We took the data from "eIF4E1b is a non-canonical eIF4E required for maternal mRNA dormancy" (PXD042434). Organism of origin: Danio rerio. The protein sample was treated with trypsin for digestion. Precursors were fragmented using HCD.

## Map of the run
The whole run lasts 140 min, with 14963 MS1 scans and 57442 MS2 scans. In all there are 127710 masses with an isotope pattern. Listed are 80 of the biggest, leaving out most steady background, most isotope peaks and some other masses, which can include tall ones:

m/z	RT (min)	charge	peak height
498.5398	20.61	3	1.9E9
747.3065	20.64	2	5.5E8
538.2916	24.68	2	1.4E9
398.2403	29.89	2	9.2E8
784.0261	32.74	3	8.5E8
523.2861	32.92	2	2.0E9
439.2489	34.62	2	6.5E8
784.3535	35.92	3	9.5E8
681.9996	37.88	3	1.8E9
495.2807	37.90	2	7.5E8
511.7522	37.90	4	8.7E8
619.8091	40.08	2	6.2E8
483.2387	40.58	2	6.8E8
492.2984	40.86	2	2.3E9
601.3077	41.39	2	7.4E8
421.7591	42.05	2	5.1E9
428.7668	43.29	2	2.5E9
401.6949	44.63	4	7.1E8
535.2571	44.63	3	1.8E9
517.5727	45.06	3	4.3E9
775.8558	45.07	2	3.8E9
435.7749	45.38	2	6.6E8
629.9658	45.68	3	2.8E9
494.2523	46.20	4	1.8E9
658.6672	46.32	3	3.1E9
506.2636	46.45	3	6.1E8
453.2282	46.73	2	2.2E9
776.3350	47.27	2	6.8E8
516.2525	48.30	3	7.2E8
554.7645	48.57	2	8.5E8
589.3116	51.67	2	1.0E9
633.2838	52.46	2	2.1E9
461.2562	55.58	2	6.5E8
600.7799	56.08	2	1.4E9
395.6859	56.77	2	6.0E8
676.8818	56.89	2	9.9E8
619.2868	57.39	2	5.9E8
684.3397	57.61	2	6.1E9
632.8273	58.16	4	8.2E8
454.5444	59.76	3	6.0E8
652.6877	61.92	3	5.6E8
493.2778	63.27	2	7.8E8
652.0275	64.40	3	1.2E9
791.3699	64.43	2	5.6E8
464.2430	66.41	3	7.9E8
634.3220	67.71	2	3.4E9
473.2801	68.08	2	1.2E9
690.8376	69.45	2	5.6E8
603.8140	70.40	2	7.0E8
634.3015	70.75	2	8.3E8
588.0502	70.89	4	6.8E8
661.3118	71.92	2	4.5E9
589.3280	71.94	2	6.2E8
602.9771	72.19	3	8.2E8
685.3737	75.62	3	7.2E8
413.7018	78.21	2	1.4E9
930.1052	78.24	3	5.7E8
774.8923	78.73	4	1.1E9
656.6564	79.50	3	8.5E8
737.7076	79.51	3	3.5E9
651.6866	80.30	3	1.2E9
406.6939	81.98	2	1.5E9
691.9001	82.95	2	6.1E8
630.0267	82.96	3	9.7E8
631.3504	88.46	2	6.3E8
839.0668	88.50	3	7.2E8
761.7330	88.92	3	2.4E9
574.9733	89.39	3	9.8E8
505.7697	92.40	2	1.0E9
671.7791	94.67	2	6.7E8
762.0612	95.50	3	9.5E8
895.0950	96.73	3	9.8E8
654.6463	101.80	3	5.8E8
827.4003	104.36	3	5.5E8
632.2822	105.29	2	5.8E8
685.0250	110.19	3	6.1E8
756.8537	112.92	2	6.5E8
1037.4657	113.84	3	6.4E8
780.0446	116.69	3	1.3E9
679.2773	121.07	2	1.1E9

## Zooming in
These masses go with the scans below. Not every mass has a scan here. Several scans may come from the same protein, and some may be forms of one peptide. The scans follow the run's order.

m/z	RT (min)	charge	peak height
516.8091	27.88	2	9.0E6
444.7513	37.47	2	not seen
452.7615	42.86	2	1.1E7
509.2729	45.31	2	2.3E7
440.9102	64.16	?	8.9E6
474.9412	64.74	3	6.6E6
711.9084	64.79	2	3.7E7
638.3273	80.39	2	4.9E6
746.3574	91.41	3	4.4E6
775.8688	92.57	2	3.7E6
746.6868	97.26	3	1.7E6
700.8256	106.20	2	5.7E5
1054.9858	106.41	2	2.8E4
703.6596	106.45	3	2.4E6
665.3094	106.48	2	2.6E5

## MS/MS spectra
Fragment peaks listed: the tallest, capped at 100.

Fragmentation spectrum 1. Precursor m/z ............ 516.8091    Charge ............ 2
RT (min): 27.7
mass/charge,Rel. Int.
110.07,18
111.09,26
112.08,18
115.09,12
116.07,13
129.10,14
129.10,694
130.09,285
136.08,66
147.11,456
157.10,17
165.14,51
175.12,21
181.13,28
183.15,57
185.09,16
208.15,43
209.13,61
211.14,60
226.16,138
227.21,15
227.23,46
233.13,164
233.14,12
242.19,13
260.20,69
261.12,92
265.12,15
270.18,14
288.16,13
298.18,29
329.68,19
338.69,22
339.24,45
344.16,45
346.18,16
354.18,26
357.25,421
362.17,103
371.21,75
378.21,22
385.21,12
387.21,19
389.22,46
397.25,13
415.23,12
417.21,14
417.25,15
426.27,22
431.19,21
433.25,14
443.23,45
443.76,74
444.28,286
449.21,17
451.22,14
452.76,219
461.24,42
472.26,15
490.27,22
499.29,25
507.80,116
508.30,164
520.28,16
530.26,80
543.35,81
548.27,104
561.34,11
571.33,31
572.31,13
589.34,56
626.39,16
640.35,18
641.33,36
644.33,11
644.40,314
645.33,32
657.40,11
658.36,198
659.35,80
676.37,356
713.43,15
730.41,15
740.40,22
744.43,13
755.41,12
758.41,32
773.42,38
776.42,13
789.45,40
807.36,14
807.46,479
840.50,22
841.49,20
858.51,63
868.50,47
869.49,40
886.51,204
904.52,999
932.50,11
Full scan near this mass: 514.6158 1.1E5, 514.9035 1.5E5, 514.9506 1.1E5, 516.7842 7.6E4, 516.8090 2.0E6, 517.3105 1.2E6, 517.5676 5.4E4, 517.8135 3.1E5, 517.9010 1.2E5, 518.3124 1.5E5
Fragment annotation:
  129.10 y1-H2O
  130.09 y1-NH3
  136.08 immonium Y
  147.11 y1
  157.10 internal SP-CO
  183.15 internal PL-CO
  185.09 internal SP
  208.15 b2-H2O
  209.13 b2-NH3
  211.14 internal PL
  226.16 b2
  233.13 internal PY-CO
  242.19 y2-H2O
  260.20 y2
  261.12 internal PY
  265.12 internal YT
  288.16 internal TVS
  298.18 internal SPL
  329.68 b6-H2O^2
  338.69 b6^2
  339.24 y3-H2O
  344.16 internal PYT-H2O
  357.25 y3
  362.17 internal PYT
  371.21 b3-H2O
  378.21 b7-H2O^2
  385.21 internal TVSP
  387.21 b7^2
  389.22 b3
  397.25 internal VSPL
  426.27 y4-H2O
  443.76 b8^2
  444.28 y4
  451.22 internal YTVS
  452.76 y8^2
  461.24 internal PYTV
  472.26 b4-H2O
  490.27 b4
  507.80 precursor-H2O^2
  508.30 precursor-NH3^2
  543.35 y5
  548.27 internal PYTVS
  561.34 a5
  571.33 b5-H2O
  572.31 b5-NH3
  589.34 b5
  626.39 y6-H2O
  644.40 y6
  645.33 internal PYTVSP
  658.36 b6-H2O
  659.35 b6-NH3
  676.37 b6
  755.41 b7-H2O
  773.42 b7
  789.45 y7-H2O
  807.46 y7
  858.51 a8
  868.50 b8-H2O
  869.49 b8-NH3
  886.51 b8
  904.52 y8
Call: KPYTVSPLK
Certainty: 0.99
Other contenders: -
Protein: ZAR1-like protein (zar1l, E5LCR6)

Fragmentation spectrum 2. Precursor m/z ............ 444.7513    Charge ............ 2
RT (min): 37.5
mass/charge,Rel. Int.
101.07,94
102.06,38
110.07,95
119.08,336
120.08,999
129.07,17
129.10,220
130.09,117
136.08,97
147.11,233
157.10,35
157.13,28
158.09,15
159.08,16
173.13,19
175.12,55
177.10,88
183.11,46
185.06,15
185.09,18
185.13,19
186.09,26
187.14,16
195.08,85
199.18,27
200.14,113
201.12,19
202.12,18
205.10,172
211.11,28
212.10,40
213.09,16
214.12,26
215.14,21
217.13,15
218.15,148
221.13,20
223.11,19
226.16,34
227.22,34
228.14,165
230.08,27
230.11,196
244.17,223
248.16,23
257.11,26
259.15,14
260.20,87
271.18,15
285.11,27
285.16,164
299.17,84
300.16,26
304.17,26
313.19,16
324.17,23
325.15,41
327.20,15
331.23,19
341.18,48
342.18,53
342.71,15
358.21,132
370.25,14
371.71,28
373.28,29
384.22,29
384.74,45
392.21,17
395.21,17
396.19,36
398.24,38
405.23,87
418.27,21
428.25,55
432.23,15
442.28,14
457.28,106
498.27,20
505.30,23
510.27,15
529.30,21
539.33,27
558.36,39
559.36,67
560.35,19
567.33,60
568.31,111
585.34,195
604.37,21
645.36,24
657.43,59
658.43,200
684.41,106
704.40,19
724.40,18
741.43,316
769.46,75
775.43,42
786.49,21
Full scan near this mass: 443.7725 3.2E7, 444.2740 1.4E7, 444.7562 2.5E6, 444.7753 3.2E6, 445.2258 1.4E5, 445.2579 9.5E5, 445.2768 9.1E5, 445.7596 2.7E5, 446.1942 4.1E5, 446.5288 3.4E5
Fragment annotation:
  101.07 immonium Q
  120.08 immonium F
  129.10 y1-H2O
  130.09 y1-NH3
  147.11 y1
  157.10 internal GV
  177.10 a2
  200.14 internal VQ-CO
  205.10 b2
  212.10 internal NP
  214.12 internal VN
  226.16 y2-H2O
  228.14 internal VQ
  244.17 y2
  285.16 internal GVQ
  304.17 b3
  327.20 internal VQV
  341.18 y3-NH3
  342.18 internal QVN
  342.71 y6^2
  358.21 y3
  384.22 internal GVQV
  432.23 b4
  457.28 y4
  568.31 y5-NH3
  585.34 y5
  684.41 y6
  724.40 y7-NH3
  741.43 y7
Call: FGVQVNPK
Certainty: 0.99
Other contenders: -
Protein: ZAR1-like protein (zar1l, E5LCR6)

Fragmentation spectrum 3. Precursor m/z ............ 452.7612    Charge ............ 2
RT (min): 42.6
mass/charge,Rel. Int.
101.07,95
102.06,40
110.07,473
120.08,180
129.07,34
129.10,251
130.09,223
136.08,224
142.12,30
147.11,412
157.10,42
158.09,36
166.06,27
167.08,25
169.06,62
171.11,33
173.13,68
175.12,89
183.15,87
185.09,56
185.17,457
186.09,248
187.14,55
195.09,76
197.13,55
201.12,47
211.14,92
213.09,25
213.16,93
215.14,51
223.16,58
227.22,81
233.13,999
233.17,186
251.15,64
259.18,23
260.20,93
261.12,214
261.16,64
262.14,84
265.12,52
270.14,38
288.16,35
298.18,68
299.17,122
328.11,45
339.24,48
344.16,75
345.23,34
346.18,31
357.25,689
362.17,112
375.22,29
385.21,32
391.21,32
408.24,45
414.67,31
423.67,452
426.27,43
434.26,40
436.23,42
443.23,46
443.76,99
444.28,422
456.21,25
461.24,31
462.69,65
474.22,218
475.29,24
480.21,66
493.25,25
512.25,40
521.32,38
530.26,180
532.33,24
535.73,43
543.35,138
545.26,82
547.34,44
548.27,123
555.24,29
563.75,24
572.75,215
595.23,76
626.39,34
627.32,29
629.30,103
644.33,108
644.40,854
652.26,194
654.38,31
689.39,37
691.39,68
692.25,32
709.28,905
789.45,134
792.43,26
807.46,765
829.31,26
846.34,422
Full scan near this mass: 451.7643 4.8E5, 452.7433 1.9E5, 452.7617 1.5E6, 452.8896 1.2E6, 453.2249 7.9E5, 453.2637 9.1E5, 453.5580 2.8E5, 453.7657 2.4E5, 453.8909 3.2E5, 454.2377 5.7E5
Relative to scan 1, the neutral mass is about 128.10 Da lighter. Shared peaks include scan 1's y1, y2, y3, y4, y5, y6 and y7. Shifted by that mass: that scan's b3 to 261.12 (b2 here), b4 to 362.17 (b3 here), b5 to 461.24 (b4 here), b6 to 548.27 (b5 here).
Fragment annotation:
  129.10 y1-H2O
  130.09 y1-NH3
  136.08 immonium Y
  147.11 y1
  157.10 internal SP-CO
  167.08 internal SP-H2O
  173.13 internal TV-CO
  183.15 internal PL-CO
  185.09 internal SP
  201.12 internal TV
  211.14 internal PL
  233.13 a2
  260.20 y2
  261.12 b2
  265.12 internal YT
  270.14 internal TVS-H2O
  288.16 internal TVS
  298.18 internal SPL
  339.24 y3-H2O
  344.16 b3-H2O
  357.25 y3
  362.17 b3
  385.21 internal TVSP
  426.27 y4-H2O
  443.23 b4-H2O
  443.76 precursor-H2O^2
  444.28 y4
  461.24 b4
  530.26 b5-H2O
  543.35 y5
  548.27 b5
  626.39 y6-H2O
  627.32 b6-H2O
  644.40 y6
  789.45 y7-H2O
  807.46 y7
Call: PYTVSPLK
Certainty: 0.99
Other contenders: -
Protein: ZAR1-like protein (zar1l, E5LCR6)

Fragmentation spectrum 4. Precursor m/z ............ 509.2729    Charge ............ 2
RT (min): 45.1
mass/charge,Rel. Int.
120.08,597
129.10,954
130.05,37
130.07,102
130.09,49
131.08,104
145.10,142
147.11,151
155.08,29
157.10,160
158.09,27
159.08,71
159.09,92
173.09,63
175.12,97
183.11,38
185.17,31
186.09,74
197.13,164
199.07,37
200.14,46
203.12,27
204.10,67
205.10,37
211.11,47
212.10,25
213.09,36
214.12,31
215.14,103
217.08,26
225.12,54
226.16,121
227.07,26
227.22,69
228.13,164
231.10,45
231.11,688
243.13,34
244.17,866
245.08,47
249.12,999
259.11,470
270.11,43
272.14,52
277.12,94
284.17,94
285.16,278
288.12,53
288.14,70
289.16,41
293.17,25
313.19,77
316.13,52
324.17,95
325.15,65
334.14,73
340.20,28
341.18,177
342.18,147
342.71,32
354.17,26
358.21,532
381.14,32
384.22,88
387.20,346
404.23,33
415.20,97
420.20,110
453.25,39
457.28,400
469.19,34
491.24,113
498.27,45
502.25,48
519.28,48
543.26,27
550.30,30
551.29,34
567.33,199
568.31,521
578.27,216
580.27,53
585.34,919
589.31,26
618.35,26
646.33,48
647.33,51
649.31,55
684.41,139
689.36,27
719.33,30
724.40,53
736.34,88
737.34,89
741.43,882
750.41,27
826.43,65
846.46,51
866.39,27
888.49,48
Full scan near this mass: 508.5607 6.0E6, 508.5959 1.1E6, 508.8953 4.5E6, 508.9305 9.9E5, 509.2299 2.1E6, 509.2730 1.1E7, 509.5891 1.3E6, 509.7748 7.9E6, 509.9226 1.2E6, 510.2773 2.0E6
Compared with scan 2, the neutral mass is about 129.04 Da heavier. Recurring here: that scan's y1, y2, y3, y4, y5, y6, y6^2 and y7. Moved by the same mass: that scan's b2 to 334.14 (b3 here).
Fragment annotation:
  120.08 immonium F
  129.10 y1-H2O
  130.09 y1-NH3
  147.11 y1
  157.10 internal GV
  200.14 internal VQ-CO
  205.10 internal FG
  212.10 internal NP
  214.12 internal VN
  226.16 y2-H2O
  228.13 internal VQ
  244.17 y2
  249.12 a2
  259.11 b2-H2O
  277.12 b2
  285.16 internal GVQ
  293.17 y5^2
  316.13 b3-H2O
  334.14 b3
  340.20 y3-H2O
  341.18 y3-NH3
  342.18 internal QVN
  342.71 y6^2
  358.21 y3
  384.22 internal GVQV
  415.20 b4-H2O
  457.28 y4
  543.26 b5-H2O
  568.31 y5-NH3
  585.34 y5
  684.41 y6
  724.40 y7-NH3
  741.43 y7
  888.49 y8
Call: EFGVQVNPK
Certainty: 0.99
Other contenders: -
Protein: ZAR1-like protein (zar1l, E5LCR6)
Likely interfering peptide: ELEDATESASAMNR, 3+, precursor 508.56. Ions: y1 175.12, b2 243.13, y2 289.16, y3 420.20, y4 491.24, y5 578.27, y6 649.31, y7 736.34

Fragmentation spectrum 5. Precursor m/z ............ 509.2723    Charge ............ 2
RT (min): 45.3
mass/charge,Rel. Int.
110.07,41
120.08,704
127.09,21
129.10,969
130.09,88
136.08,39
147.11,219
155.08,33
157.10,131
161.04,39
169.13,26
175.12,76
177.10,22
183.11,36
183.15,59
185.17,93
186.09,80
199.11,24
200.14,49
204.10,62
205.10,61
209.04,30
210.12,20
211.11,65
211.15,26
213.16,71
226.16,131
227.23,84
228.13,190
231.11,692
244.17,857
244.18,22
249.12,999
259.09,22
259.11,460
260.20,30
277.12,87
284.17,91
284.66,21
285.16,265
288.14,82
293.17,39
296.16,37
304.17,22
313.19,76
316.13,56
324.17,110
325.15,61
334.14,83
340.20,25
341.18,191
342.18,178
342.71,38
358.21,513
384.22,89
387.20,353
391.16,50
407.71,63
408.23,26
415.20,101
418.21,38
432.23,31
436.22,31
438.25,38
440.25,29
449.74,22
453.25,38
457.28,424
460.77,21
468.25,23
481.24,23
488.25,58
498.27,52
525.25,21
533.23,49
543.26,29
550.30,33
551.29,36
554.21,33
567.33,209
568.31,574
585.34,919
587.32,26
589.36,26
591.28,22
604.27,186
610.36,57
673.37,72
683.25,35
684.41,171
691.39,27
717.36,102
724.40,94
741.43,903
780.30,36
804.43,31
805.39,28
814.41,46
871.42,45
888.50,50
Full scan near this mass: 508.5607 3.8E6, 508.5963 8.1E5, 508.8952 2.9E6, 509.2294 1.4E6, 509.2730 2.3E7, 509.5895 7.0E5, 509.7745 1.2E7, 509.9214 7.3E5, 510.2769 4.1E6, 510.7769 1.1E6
The same precursor as scan 4 and at about the same time. The peaks in common include that scan's y3, y4, y5, y5^2, y6, y6^2, y7 and y8.
Fragment annotation:
  120.08 immonium F
  129.10 y1-H2O
  130.09 y1-NH3
  147.11 y1
  157.10 internal GV
  200.14 internal VQ-CO
  226.16 y2-H2O
  228.13 internal VQ
  244.17 y2
  249.12 a2
  259.11 b2-H2O
  277.12 b2
  284.66 y5-NH3^2
  285.16 internal GVQ
  293.17 y5^2
  304.17 internal FGV
  316.13 b3-H2O
  334.14 b3
  340.20 y3-H2O
  341.18 y3-NH3
  342.18 internal QVN
  342.71 y6^2
  358.21 y3
  384.22 internal GVQV
  415.20 b4-H2O
  432.23 internal FGVQ
  440.25 y4-NH3
  457.28 y4
  543.26 b5-H2O
  568.31 y5-NH3
  585.34 y5
  684.41 y6
  724.40 y7-NH3
  741.43 y7
  888.50 y8
Call: EFGVQVNPK
Certainty: 0.99
Other contenders: -
Protein: ZAR1-like protein (zar1l, E5LCR6)
Likely interfering peptide: FGPLADQDR, 2+, precursor 509.75. Ions: y1 175.12, b2 205.10, y3 418.21, y4 533.23, y5 604.27, y6 717.36, y8 871.42

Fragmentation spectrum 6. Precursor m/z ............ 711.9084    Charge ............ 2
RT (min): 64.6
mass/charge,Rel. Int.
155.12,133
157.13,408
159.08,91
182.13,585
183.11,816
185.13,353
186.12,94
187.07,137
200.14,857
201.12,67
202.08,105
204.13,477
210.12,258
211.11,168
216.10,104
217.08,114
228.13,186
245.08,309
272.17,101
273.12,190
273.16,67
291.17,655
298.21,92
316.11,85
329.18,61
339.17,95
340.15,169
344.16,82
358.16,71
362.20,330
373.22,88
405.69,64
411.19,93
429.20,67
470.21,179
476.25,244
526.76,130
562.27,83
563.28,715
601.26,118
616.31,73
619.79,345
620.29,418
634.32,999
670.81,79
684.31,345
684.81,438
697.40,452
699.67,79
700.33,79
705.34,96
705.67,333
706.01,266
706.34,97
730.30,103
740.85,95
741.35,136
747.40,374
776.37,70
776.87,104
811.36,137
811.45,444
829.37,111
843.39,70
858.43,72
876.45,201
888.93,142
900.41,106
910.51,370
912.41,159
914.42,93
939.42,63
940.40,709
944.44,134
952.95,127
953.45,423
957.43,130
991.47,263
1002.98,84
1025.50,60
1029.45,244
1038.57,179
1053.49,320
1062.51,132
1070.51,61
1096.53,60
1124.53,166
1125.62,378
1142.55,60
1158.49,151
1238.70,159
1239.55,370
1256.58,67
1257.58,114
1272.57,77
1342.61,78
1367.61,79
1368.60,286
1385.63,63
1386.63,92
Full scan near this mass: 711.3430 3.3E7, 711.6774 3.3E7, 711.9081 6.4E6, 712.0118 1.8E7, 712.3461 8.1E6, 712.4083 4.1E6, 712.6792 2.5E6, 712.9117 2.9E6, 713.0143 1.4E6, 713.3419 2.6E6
Fragment annotation:
  157.13 a2
  185.13 b2
  272.17 y2
  298.21 b3
  373.22 y3
  697.40 y6
  811.45 y7
  910.51 y8
  1038.57 y9
  1125.62 y10
  1238.70 y11
Call: AILSQVNPNLTPR
Certainty: 0.90
Other contenders: -
Protein: ZAR1-like protein (zar1l, E5LCR6)
Likely interfering peptide: QVEAERDELADELASNASGK, 3+, precursor 711.34. Ions: y2 204.13, b2 228.13, y3 291.17, y4 362.20, y5 476.25, y6 563.28, y7 634.32, y8 747.40, y9 876.45, b8 957.43, y10 991.47, y11 1062.51, b9 1070.51, b11 1256.58, b12 1385.63

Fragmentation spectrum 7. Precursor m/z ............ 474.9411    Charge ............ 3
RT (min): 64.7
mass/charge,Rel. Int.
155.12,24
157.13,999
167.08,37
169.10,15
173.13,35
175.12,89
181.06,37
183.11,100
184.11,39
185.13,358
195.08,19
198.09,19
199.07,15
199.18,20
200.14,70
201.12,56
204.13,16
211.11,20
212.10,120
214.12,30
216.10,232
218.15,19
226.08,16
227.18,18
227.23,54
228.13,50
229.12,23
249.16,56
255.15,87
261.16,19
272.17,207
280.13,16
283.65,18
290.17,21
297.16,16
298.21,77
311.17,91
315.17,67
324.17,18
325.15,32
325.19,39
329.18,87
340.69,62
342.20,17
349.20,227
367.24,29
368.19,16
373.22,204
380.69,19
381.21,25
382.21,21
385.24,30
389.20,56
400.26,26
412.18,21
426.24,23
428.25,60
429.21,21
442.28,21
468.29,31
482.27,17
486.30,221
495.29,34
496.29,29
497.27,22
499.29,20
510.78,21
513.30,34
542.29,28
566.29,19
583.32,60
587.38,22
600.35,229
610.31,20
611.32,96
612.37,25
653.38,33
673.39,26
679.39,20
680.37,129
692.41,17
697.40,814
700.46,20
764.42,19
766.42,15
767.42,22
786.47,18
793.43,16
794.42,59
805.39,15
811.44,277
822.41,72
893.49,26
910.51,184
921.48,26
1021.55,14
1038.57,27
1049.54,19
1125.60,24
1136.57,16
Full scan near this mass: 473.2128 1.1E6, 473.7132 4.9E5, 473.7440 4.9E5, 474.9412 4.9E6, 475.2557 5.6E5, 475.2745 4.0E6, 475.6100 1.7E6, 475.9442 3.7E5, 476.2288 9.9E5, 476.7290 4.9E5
The same neutral mass as scan 6, in a different charge state and at about the same time. Shared peaks include scan 6's b3, y2, y3, y6, y7, y8, y9 and y10.
Fragment annotation:
  157.13 a2
  173.13 internal LS-CO
  175.12 y1
  183.11 internal LS-H2O
  184.11 internal NP-CO
  185.13 b2
  198.09 internal SQ-H2O
  199.18 internal IL-CO
  200.14 internal QV-CO
  201.12 internal LS
  212.10 internal NP
  214.12 internal VN
  216.10 internal SQ
  227.18 internal IL
  228.13 internal QV
  255.15 y2-NH3
  272.17 y2
  297.16 internal SQV-H2O
  298.21 b3
  311.17 internal VNP
  315.17 internal SQV
  325.19 internal PNL
  329.18 internal LSQ
  340.69 y6-NH3^2
  349.20 y6^2
  367.24 b4-H2O
  373.22 y3
  385.24 b4
  426.24 internal PNLT
  428.25 internal LSQV
  429.21 internal SQVN
  468.29 y4-H2O
  486.30 y4
  495.29 b5-H2O
  510.78 y9-H2O^2
  513.30 b5
  583.32 y5-NH3
  600.35 y5
  612.37 b6
  679.39 y6-H2O
  680.37 y6-NH3
  697.40 y6
  793.43 y7-H2O
  794.42 y7-NH3
  811.44 y7
  893.49 y8-NH3
  910.51 y8
  1021.55 y9-NH3
  1038.57 y9
  1125.60 y10
Call: AILSQVNPNLTPR
Certainty: 0.99
Other contenders: -
Protein: ZAR1-like protein (zar1l, E5LCR6)

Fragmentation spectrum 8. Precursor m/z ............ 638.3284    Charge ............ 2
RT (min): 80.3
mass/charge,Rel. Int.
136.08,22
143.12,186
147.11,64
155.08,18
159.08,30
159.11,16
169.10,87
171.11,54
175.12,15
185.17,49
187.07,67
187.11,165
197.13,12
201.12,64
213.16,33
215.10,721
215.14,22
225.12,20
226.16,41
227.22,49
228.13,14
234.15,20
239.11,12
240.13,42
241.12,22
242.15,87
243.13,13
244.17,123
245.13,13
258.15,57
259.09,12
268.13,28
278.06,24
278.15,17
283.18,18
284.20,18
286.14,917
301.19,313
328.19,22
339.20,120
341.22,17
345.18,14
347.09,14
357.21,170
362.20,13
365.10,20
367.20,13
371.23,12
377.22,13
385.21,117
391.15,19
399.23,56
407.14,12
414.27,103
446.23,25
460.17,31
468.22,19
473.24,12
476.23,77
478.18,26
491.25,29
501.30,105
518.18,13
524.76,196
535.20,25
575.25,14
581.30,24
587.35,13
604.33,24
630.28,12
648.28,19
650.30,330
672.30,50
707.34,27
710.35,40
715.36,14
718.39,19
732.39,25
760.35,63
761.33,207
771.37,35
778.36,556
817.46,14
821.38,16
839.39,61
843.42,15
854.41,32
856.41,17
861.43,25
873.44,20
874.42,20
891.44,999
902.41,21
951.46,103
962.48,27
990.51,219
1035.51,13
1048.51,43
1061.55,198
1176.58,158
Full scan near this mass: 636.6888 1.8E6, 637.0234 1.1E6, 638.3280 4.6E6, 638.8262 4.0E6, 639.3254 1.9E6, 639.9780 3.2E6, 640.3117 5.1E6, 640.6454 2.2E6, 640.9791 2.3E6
Fragment annotation:
  143.12 internal AV-CO
  147.11 y1
  155.08 internal GP
  159.08 internal DA-CO
  171.11 internal AV
  185.17 internal VI-CO
  187.07 internal DA
  187.11 a2
  201.12 internal SL
  213.16 internal VI
  215.10 b2
  226.16 y2-H2O
  242.15 internal IQ
  244.17 y2
  258.15 a3
  268.13 b3-H2O
  278.06 internal QC[+45.9877]
  283.18 y3-H2O
  284.20 internal AVI
  286.14 b3
  301.19 y3
  341.22 internal VIQ
  347.09 internal QC[+45.9877]S-H2O
  357.21 a4
  365.10 internal QC[+45.9877]S
  367.20 b4-H2O
  385.21 b4
  391.15 internal IQC[+45.9877]
  399.23 internal DAVI
  407.14 internal C[+45.9877]SLG
  414.27 y4
  446.23 y8^2
  478.18 internal IQC[+45.9877]S
  501.30 y5
  650.30 y6
  760.35 y7-H2O
  761.33 y7-NH3
  778.36 y7
  873.44 y8-H2O
  874.42 y8-NH3
  891.44 y8
  990.51 y9
  1061.55 y10
  1176.58 y11
Call: VDAVIQC[+45.9877]SLGPK
Certainty: 0.90
Other contenders: -
Protein: ZAR1-like protein (zar1l, E5LCR6)
Likely interfering peptide: HTQTLEELTEQLEQSK, 3+, precursor 638.66. Ions: y2 234.15, b2 239.11, y3 362.20, b4 468.22, y4 491.25, b5 581.30, y5 604.33, b6 710.35, y6 732.39, b7 839.39, y7 861.43, y8 962.48

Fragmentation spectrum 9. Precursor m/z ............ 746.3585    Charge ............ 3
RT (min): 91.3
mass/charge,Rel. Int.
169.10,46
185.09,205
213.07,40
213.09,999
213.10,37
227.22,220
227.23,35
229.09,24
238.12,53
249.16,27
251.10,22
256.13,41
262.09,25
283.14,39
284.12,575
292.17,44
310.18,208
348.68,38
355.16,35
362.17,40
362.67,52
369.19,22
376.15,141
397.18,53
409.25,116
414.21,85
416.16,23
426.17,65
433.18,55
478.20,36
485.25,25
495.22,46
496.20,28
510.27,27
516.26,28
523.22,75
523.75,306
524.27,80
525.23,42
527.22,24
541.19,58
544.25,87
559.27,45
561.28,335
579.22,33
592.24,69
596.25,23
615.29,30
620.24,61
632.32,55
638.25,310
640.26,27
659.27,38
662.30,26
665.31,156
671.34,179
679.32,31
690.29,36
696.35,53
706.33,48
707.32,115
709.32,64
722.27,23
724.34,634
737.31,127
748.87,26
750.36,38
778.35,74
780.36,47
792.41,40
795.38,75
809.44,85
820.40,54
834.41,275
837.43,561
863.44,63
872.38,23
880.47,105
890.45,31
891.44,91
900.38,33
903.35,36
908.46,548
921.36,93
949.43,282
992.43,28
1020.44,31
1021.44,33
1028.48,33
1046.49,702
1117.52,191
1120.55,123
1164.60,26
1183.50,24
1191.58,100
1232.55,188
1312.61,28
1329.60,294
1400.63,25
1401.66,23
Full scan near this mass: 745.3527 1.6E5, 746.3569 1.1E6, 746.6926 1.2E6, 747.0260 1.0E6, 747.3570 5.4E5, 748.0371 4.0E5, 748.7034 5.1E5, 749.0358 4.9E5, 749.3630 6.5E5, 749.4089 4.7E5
Fragment annotation:
  169.10 b2-NH3
  185.09 internal PD-CO
  213.09 internal PD
  229.09 internal NN
  283.14 b3-NH3
  284.12 internal APD
  292.17 y2-H2O
  310.18 y2
  355.16 internal APDA
  362.17 internal FDV
  362.67 b6^2
  376.15 internal PDY
  397.18 b4-NH3
  409.25 y3
  414.21 b4
  426.17 internal DYF
  433.18 internal GNNF
  496.20 internal PDAPD
  523.22 internal PDYF
  523.75 y8^2
  524.27 y4
  525.23 internal YFDV
  541.19 internal DYFD
  544.25 b5-NH3
  559.27 y9^2
  561.28 b5
  638.25 internal PDYFD
  659.27 internal PDAPDY
  665.31 y11^2
  671.34 y5
  696.35 a6
  706.33 b6-H2O
  707.32 b6-NH3
  724.34 b6
  737.31 internal PDYFDV
  809.44 a7
  820.40 b7-NH3
  834.41 y6
  837.43 b7
  880.47 a8
  890.45 b8-H2O
  891.44 b8-NH3
  908.46 b8
  949.43 y7
  1028.48 y8-H2O
  1046.49 y8
  1117.52 y9
  1120.55 b10
  1191.58 b11
  1232.55 y10
  1329.60 y11
  1400.63 y12
Call: KGNNFYIAPDAPDYFDVYK
Certainty: 0.99
Other contenders: -
Protein: ZAR1-like protein (zar1l, E5LCR6)

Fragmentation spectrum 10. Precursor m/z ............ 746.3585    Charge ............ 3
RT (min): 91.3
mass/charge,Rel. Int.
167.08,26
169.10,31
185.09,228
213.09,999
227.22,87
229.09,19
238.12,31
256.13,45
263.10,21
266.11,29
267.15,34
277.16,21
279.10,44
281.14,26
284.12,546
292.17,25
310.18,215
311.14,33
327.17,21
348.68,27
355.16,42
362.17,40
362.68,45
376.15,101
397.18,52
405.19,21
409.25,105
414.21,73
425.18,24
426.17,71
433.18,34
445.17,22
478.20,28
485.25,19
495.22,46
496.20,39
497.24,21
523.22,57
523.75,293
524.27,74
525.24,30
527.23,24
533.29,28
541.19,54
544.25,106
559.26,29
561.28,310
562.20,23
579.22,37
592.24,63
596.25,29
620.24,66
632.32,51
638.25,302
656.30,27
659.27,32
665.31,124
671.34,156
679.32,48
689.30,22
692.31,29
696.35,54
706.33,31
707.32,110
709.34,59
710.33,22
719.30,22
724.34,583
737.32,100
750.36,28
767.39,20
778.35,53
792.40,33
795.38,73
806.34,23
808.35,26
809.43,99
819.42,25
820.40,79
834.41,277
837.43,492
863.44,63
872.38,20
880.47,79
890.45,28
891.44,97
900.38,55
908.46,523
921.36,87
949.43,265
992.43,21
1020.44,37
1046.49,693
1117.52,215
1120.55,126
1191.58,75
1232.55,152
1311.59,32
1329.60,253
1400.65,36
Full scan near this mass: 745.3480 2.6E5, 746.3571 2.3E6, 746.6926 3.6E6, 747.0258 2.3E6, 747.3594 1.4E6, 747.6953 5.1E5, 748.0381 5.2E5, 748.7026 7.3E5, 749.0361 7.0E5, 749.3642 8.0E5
The same precursor as scan 9 and at about the same time. Recurring here: scan 9's y8, y8^2, y9, y9^2, y10, y11, y11^2 and y12.
Fragment annotation:
  169.10 b2-NH3
  185.09 internal PD-CO
  213.09 internal PD
  229.09 internal NN
  263.10 internal FD
  277.16 internal YI
  279.10 internal DY
  281.14 b5^2
  284.12 internal APD
  292.17 y2-H2O
  310.18 y2
  311.14 internal FY
  327.17 y5-H2O^2
  355.16 internal APDA
  362.17 internal FDV
  362.68 b6^2
  376.15 internal PDY
  397.18 b4-NH3
  409.25 y3
  414.21 b4
  425.18 internal NFY
  426.17 internal DYF
  433.18 internal GNNF
  496.20 internal PDAPD
  523.22 internal PDYF
  523.75 y8^2
  524.27 y4
  525.24 internal YFDV
  533.29 a5
  541.19 internal DYFD
  544.25 b5-NH3
  559.26 y9^2
  561.28 b5
  638.25 internal PDYFD
  656.30 y11-H2O^2
  659.27 internal PDAPDY
  665.31 y11^2
  671.34 y5
  692.31 y12-NH3^2
  696.35 a6
  706.33 b6-H2O
  707.32 b6-NH3
  724.34 b6
  737.32 internal PDYFDV
  809.43 a7
  819.42 b7-H2O
  820.40 b7-NH3
  834.41 y6
  837.43 b7
  880.47 a8
  890.45 b8-H2O
  891.44 b8-NH3
  908.46 b8
  949.43 y7
  1046.49 y8
  1117.52 y9
  1120.55 b10
  1191.58 b11
  1232.55 y10
  1311.59 y11-H2O
  1329.60 y11
  1400.65 y12
Call: KGNNFYIAPDAPDYFDVYK
Certainty: 0.99
Other contenders: -
Protein: ZAR1-like protein (zar1l, E5LCR6)

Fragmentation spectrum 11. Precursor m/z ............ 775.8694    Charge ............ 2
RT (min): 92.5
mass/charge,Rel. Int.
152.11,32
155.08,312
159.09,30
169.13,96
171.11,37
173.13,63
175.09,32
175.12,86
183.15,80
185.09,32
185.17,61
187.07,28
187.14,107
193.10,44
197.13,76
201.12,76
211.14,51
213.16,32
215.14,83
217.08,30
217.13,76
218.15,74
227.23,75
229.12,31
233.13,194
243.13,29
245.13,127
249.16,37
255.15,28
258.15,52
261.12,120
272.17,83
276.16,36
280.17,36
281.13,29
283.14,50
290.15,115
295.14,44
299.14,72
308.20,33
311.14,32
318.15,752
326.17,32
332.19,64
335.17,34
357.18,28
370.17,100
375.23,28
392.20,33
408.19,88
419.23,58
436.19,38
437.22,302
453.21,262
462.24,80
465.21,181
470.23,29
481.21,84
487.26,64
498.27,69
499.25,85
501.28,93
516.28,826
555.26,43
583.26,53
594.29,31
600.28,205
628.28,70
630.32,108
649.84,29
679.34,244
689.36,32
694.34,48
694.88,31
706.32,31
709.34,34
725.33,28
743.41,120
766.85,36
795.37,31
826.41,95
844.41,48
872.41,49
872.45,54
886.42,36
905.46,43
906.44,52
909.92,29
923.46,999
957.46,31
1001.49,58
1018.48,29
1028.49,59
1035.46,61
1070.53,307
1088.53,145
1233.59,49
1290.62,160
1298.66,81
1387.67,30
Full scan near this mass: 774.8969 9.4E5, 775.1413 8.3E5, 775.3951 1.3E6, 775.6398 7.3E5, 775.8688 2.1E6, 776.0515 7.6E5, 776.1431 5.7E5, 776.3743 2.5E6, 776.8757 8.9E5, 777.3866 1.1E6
Fragment annotation:
  155.08 internal PG
  185.09 internal PS
  201.12 y2-NH3
  217.13 internal FP-CO
  218.15 y2
  233.13 a2
  245.13 internal FP
  261.12 b2
  281.13 internal PSN-H2O
  283.14 internal YF-CO
  290.15 a3
  299.14 internal PSN
  311.14 internal YF
  318.15 b3
  332.19 y3
  370.17 internal PSNA
  392.20 internal FPF
  408.19 internal YFP
  419.23 y4
  453.21 a4
  462.24 y8^2
  465.21 internal PGYF
  481.21 b4
  498.27 y5-H2O
  499.25 y5-NH3
  516.28 y5
  555.26 internal YFPF
  600.28 a5
  628.28 b5
  679.34 y6
  694.34 y12^2
  706.32 internal PFYPSN
  709.34 internal PGYFPF
  725.33 b6
  826.41 y7
  844.41 a7
  872.41 b7
  906.44 y8-NH3
  923.46 y8
  1035.46 b8
  1070.53 y9
  1233.59 y10
  1290.62 y11
  1387.67 y12
Call: YPGYFPFYPSNAK
Certainty: 0.99
Other contenders: -
Protein: ZAR1-like protein (zar1l, E5LCR6)

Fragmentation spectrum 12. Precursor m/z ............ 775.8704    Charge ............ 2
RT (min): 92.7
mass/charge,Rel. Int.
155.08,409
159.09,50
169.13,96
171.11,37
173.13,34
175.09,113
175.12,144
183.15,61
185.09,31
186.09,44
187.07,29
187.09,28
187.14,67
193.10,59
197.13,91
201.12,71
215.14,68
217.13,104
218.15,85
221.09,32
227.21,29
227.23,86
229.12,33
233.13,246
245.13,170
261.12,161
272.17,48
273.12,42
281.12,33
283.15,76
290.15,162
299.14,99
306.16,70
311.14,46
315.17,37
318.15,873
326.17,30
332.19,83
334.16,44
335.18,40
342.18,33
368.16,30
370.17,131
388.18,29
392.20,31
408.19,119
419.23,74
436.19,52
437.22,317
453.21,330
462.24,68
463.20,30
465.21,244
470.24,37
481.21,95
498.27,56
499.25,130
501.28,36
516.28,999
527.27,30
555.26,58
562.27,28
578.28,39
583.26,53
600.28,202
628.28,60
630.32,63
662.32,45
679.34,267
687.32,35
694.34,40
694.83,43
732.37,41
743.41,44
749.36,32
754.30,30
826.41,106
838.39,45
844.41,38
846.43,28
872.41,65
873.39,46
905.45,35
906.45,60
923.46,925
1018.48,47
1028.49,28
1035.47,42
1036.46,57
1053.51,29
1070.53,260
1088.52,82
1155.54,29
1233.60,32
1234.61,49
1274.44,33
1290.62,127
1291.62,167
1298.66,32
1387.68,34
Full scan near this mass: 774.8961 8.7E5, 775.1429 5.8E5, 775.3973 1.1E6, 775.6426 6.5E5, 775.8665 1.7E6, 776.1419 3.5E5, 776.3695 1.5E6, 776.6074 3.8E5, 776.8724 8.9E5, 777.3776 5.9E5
Same precursor as scan 11 and at about the same time. Shared peaks include scan 11's y7, y8, y8^2, y9, y10, y11, y12 and y12^2.
Fragment annotation:
  155.08 internal PG
  185.09 internal PS
  186.09 internal NA
  193.10 internal GY-CO
  201.12 y2-NH3
  217.13 internal FP-CO
  218.15 y2
  221.09 internal GY
  233.13 a2
  245.13 internal FP
  261.12 b2
  273.12 internal SNA
  281.12 internal PSN-H2O
  283.15 internal YF-CO
  290.15 a3
  299.14 internal PSN
  311.14 internal YF
  315.17 y3-NH3
  318.15 b3
  332.19 y3
  368.16 internal GYF
  370.17 internal PSNA
  392.20 internal FPF
  408.19 internal YFP
  419.23 y4
  453.21 a4
  462.24 y8^2
  463.20 b4-H2O
  465.21 internal PGYF
  481.21 b4
  498.27 y5-H2O
  499.25 y5-NH3
  516.28 y5
  555.26 internal YFPF
  562.27 internal PGYFP
  600.28 a5
  628.28 b5
  662.32 y6-NH3
  679.34 y6
  694.34 y12^2
  694.83 y12^2+i
  826.41 y7
  844.41 a7
  872.41 b7
  905.45 y8-H2O
  906.45 y8-NH3
  923.46 y8
  1035.47 b8
  1053.51 y9-NH3
  1070.53 y9
  1233.60 y10
  1290.62 y11
  1291.62 y11+i
  1387.68 y12
Call: YPGYFPFYPSNAK
Certainty: 0.99
Other contenders: -
Protein: ZAR1-like protein (zar1l, E5LCR6)

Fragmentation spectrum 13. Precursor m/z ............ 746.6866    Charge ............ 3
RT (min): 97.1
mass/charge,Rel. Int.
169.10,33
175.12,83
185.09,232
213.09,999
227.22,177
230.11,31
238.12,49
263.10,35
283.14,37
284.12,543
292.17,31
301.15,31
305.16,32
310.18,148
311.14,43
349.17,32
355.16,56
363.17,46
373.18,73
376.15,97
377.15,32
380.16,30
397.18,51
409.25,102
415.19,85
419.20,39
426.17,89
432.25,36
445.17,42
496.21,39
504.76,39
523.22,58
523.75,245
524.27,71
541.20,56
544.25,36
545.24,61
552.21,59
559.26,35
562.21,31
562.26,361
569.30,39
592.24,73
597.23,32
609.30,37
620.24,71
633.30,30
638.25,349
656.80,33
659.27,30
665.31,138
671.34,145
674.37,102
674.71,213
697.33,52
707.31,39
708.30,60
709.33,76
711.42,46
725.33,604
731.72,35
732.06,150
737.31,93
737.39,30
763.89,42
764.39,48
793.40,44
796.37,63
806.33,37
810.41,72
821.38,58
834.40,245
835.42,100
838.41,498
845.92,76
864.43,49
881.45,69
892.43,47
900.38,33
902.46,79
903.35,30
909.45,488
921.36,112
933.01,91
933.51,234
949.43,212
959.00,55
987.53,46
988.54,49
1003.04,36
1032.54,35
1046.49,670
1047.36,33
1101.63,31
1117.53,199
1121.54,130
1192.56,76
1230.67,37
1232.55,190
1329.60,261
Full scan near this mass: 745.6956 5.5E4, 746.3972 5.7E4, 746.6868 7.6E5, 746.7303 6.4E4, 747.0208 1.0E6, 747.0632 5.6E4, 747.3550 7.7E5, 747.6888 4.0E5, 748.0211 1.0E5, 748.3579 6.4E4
Against scan 9, this peptide measures about 0.98 Da heavier. The peaks in common include that scan's y7, y8, y8^2, y9, y9^2, y10, y11 and y11^2. Moved by the same mass, divided by the ion's charge: scan 9's b4 to 415.19, b5 to 562.26, b6 to 725.33, b6^2 to 363.17, b7 to 838.41.
Fragment annotation:
  169.10 b2-NH3
  185.09 internal PD-CO
  213.09 internal PD
  263.10 internal FD
  283.14 b3-H2O
  284.12 b3-NH3
  292.17 y2-H2O
  301.15 b3
  310.18 y2
  311.14 internal FY
  355.16 internal APDA
  363.17 b6^2
  376.15 internal PDY
  377.15 internal N[Deamidated]NF
  397.18 b4-H2O
  409.25 y3
  415.19 b4
  426.17 internal DYF
  496.21 internal PDAPD
  523.22 internal PDYF
  523.75 y8^2
  524.27 y4
  541.20 internal DYFD
  544.25 b5-H2O
  545.24 b5-NH3
  559.26 y9^2
  562.26 b5
  638.25 internal PDYFD
  659.27 internal PDAPDY
  665.31 y11^2
  671.34 y5
  697.33 a6
  707.31 b6-H2O
  708.30 b6-NH3
  725.33 b6
  737.31 internal PDYFDV
  810.41 a7
  821.38 b7-NH3
  834.40 y6
  838.41 b7
  881.45 a8
  892.43 b8-NH3
  909.45 b8
  949.43 y7
  1046.49 y8
  1117.53 y9
  1121.54 b10
  1192.56 b11
  1232.55 y10
  1329.60 y11
Call: KGN[Deamidated]NFYIAPDAPDYFDVYK
Certainty: 0.85
Other contenders: KGNN[Deamidated]FYIAPDAPDYFDVYK (0.10)
Protein: ZAR1-like protein (zar1l, E5LCR6)

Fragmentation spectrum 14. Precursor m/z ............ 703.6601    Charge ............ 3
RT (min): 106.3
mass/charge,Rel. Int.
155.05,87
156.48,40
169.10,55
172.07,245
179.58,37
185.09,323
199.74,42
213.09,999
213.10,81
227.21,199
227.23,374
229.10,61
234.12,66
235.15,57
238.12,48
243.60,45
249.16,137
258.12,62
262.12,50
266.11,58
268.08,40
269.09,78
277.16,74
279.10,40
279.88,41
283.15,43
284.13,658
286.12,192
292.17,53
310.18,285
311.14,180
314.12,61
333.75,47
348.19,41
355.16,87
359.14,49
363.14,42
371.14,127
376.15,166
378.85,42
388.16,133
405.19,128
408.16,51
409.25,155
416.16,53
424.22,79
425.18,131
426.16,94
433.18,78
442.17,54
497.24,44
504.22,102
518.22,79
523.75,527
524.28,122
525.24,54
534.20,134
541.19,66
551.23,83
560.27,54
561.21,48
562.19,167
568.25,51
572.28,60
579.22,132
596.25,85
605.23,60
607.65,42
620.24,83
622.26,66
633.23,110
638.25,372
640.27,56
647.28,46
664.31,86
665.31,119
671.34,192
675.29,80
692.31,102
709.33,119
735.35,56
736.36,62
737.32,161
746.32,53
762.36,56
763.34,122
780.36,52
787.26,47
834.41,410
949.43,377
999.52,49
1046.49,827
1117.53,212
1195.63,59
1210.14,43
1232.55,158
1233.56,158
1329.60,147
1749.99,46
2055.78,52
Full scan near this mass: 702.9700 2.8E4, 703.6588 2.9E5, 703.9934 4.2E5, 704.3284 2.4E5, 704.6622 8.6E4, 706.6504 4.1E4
Compared with scan 9, this peptide measures about 128.10 Da lighter. The peaks in common include scan 9's y6, y7, y8, y8^2, y9, y10, y11 and y11^2. Shifted by that mass: that scan's b4 to 286.12 (b3 here), b5 to 433.18 (b4 here), b6 to 596.25 (b5 here), b8 to 780.36 (b7 here).
Fragment annotation:
  155.05 b2-NH3
  172.07 b2
  258.12 a3
  269.09 b3-NH3
  284.13 internal APD
  286.12 b3
  292.17 y2-H2O
  310.18 y2
  348.19 internal YIA
  355.16 internal APDA
  376.15 internal PDY
  405.19 a4
  409.25 y3
  416.16 b4-NH3
  424.22 internal FYI
  425.18 internal NFY
  426.16 internal DYF
  433.18 b4
  523.75 y8^2
  524.28 y4
  525.24 internal YFDV
  541.19 internal DYFD
  568.25 a5
  579.22 b5-NH3
  596.25 b5
  638.25 internal PDYFD
  665.31 y11^2
  671.34 y5
  737.32 internal PDYFDV
  762.36 b7-H2O
  763.34 b7-NH3
  780.36 b7
  834.41 y6
  949.43 y7
  1046.49 y8
  1117.53 y9
  1232.55 y10
  1233.56 y10+i
  1329.60 y11
Call: GNNFYIAPDAPDYFDVYK
Certainty: 0.99
Other contenders: -
Protein: ZAR1-like protein (zar1l, E5LCR6)

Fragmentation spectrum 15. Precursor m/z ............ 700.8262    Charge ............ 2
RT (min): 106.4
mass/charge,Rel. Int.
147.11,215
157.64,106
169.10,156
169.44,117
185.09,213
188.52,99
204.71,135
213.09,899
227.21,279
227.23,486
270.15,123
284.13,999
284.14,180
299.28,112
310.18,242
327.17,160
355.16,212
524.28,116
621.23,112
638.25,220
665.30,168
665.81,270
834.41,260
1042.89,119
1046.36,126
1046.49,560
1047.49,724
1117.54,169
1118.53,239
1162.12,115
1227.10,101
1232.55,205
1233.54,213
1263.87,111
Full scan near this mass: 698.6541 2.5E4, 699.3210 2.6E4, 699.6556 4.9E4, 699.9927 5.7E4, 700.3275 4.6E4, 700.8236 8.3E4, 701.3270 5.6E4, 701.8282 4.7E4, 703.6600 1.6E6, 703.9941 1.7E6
Against scan 14, the neutral mass is about 708.32 Da lighter. Shared peaks include scan 14's y2, y4, y6, y8, y9, y10 and y11^2.
Fragment annotation:
  147.11 y1
  169.10 b2
  284.13 b3
  310.18 y2
  327.17 a4
  355.16 b4
  524.28 y4
  638.25 internal PDYFD
  665.30 y11^2
  665.81 y11^2+i
  834.41 y6
  1046.49 y8
  1047.49 y8+i
  1117.54 y9
  1232.55 y10
  1233.54 y10+i
Call: APDAPDYFDVYK
Certainty: 0.99
Other contenders: -
Protein: ZAR1-like protein (zar1l, E5LCR6)

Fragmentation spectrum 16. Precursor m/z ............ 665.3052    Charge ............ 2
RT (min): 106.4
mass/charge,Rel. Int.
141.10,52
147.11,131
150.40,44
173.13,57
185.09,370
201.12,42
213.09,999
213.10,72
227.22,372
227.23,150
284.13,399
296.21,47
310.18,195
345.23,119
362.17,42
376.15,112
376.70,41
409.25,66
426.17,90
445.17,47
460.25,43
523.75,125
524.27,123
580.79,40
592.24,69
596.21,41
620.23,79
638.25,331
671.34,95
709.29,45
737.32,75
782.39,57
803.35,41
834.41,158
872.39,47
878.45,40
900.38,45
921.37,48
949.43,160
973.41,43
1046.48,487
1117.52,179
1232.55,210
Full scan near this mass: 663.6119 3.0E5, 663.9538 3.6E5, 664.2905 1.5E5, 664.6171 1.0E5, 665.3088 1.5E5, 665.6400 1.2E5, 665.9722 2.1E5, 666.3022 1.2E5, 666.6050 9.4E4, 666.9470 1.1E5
Compared with scan 15, this peptide measures about 71.04 Da lighter. The peaks in common include that scan's y1, y2, y4, y6, y8, y9 and y10. Shifted by that mass: that scan's b3 to 213.09 (b2 here), b4 to 284.13 (b3 here).
Fragment annotation:
  147.11 y1
  185.09 a2
  213.09 b2
  284.13 b3
  310.18 y2
  362.17 internal FDV
  376.15 internal PDY
  409.25 y3
  426.17 internal DYF
  523.75 y8^2
  524.27 y4
  638.25 internal PDYFD
  671.34 y5
  737.32 internal PDYFDV
  834.41 y6
  921.37 b8
  949.43 y7
  1046.48 y8
  1117.52 y9
  1232.55 y10
Call: PDAPDYFDVYK
Certainty: 0.99
Other contenders: -
Protein: ZAR1-like protein (zar1l, E5LCR6)

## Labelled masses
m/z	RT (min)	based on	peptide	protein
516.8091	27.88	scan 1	KPYTVSPLK	zar1l
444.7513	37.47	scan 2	FGVQVNPK	zar1l
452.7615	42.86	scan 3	PYTVSPLK	zar1l
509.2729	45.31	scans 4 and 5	EFGVQVNPK	zar1l
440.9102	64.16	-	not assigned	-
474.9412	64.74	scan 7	AILSQVNPNLTPR	zar1l
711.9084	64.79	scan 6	AILSQVNPNLTPR	zar1l
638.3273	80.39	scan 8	VDAVIQC[+45.9877]SLGPK	zar1l
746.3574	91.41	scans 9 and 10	KGNNFYIAPDAPDYFDVYK	zar1l
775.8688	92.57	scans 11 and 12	YPGYFPFYPSNAK	zar1l
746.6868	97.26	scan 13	KGN[Deamidated]NFYIAPDAPDYFDVYK (site uncertain)	zar1l
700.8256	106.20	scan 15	APDAPDYFDVYK	zar1l
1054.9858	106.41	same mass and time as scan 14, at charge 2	GNNFYIAPDAPDYFDVYK	zar1l
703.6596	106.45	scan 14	GNNFYIAPDAPDYFDVYK	zar1l
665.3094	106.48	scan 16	PDAPDYFDVYK	zar1l

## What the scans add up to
- Scans 1, 2, 3, 4, 5, 6, 7, 8, 9, 10, 11, 12, 13, 14, 15 and 16: 11 peptides of ZAR1-like protein (zar1l, E5LCR6). These scans cover residues 14-26, 35-53, 59-71, 79-99 and 113-121 of its 312 residues.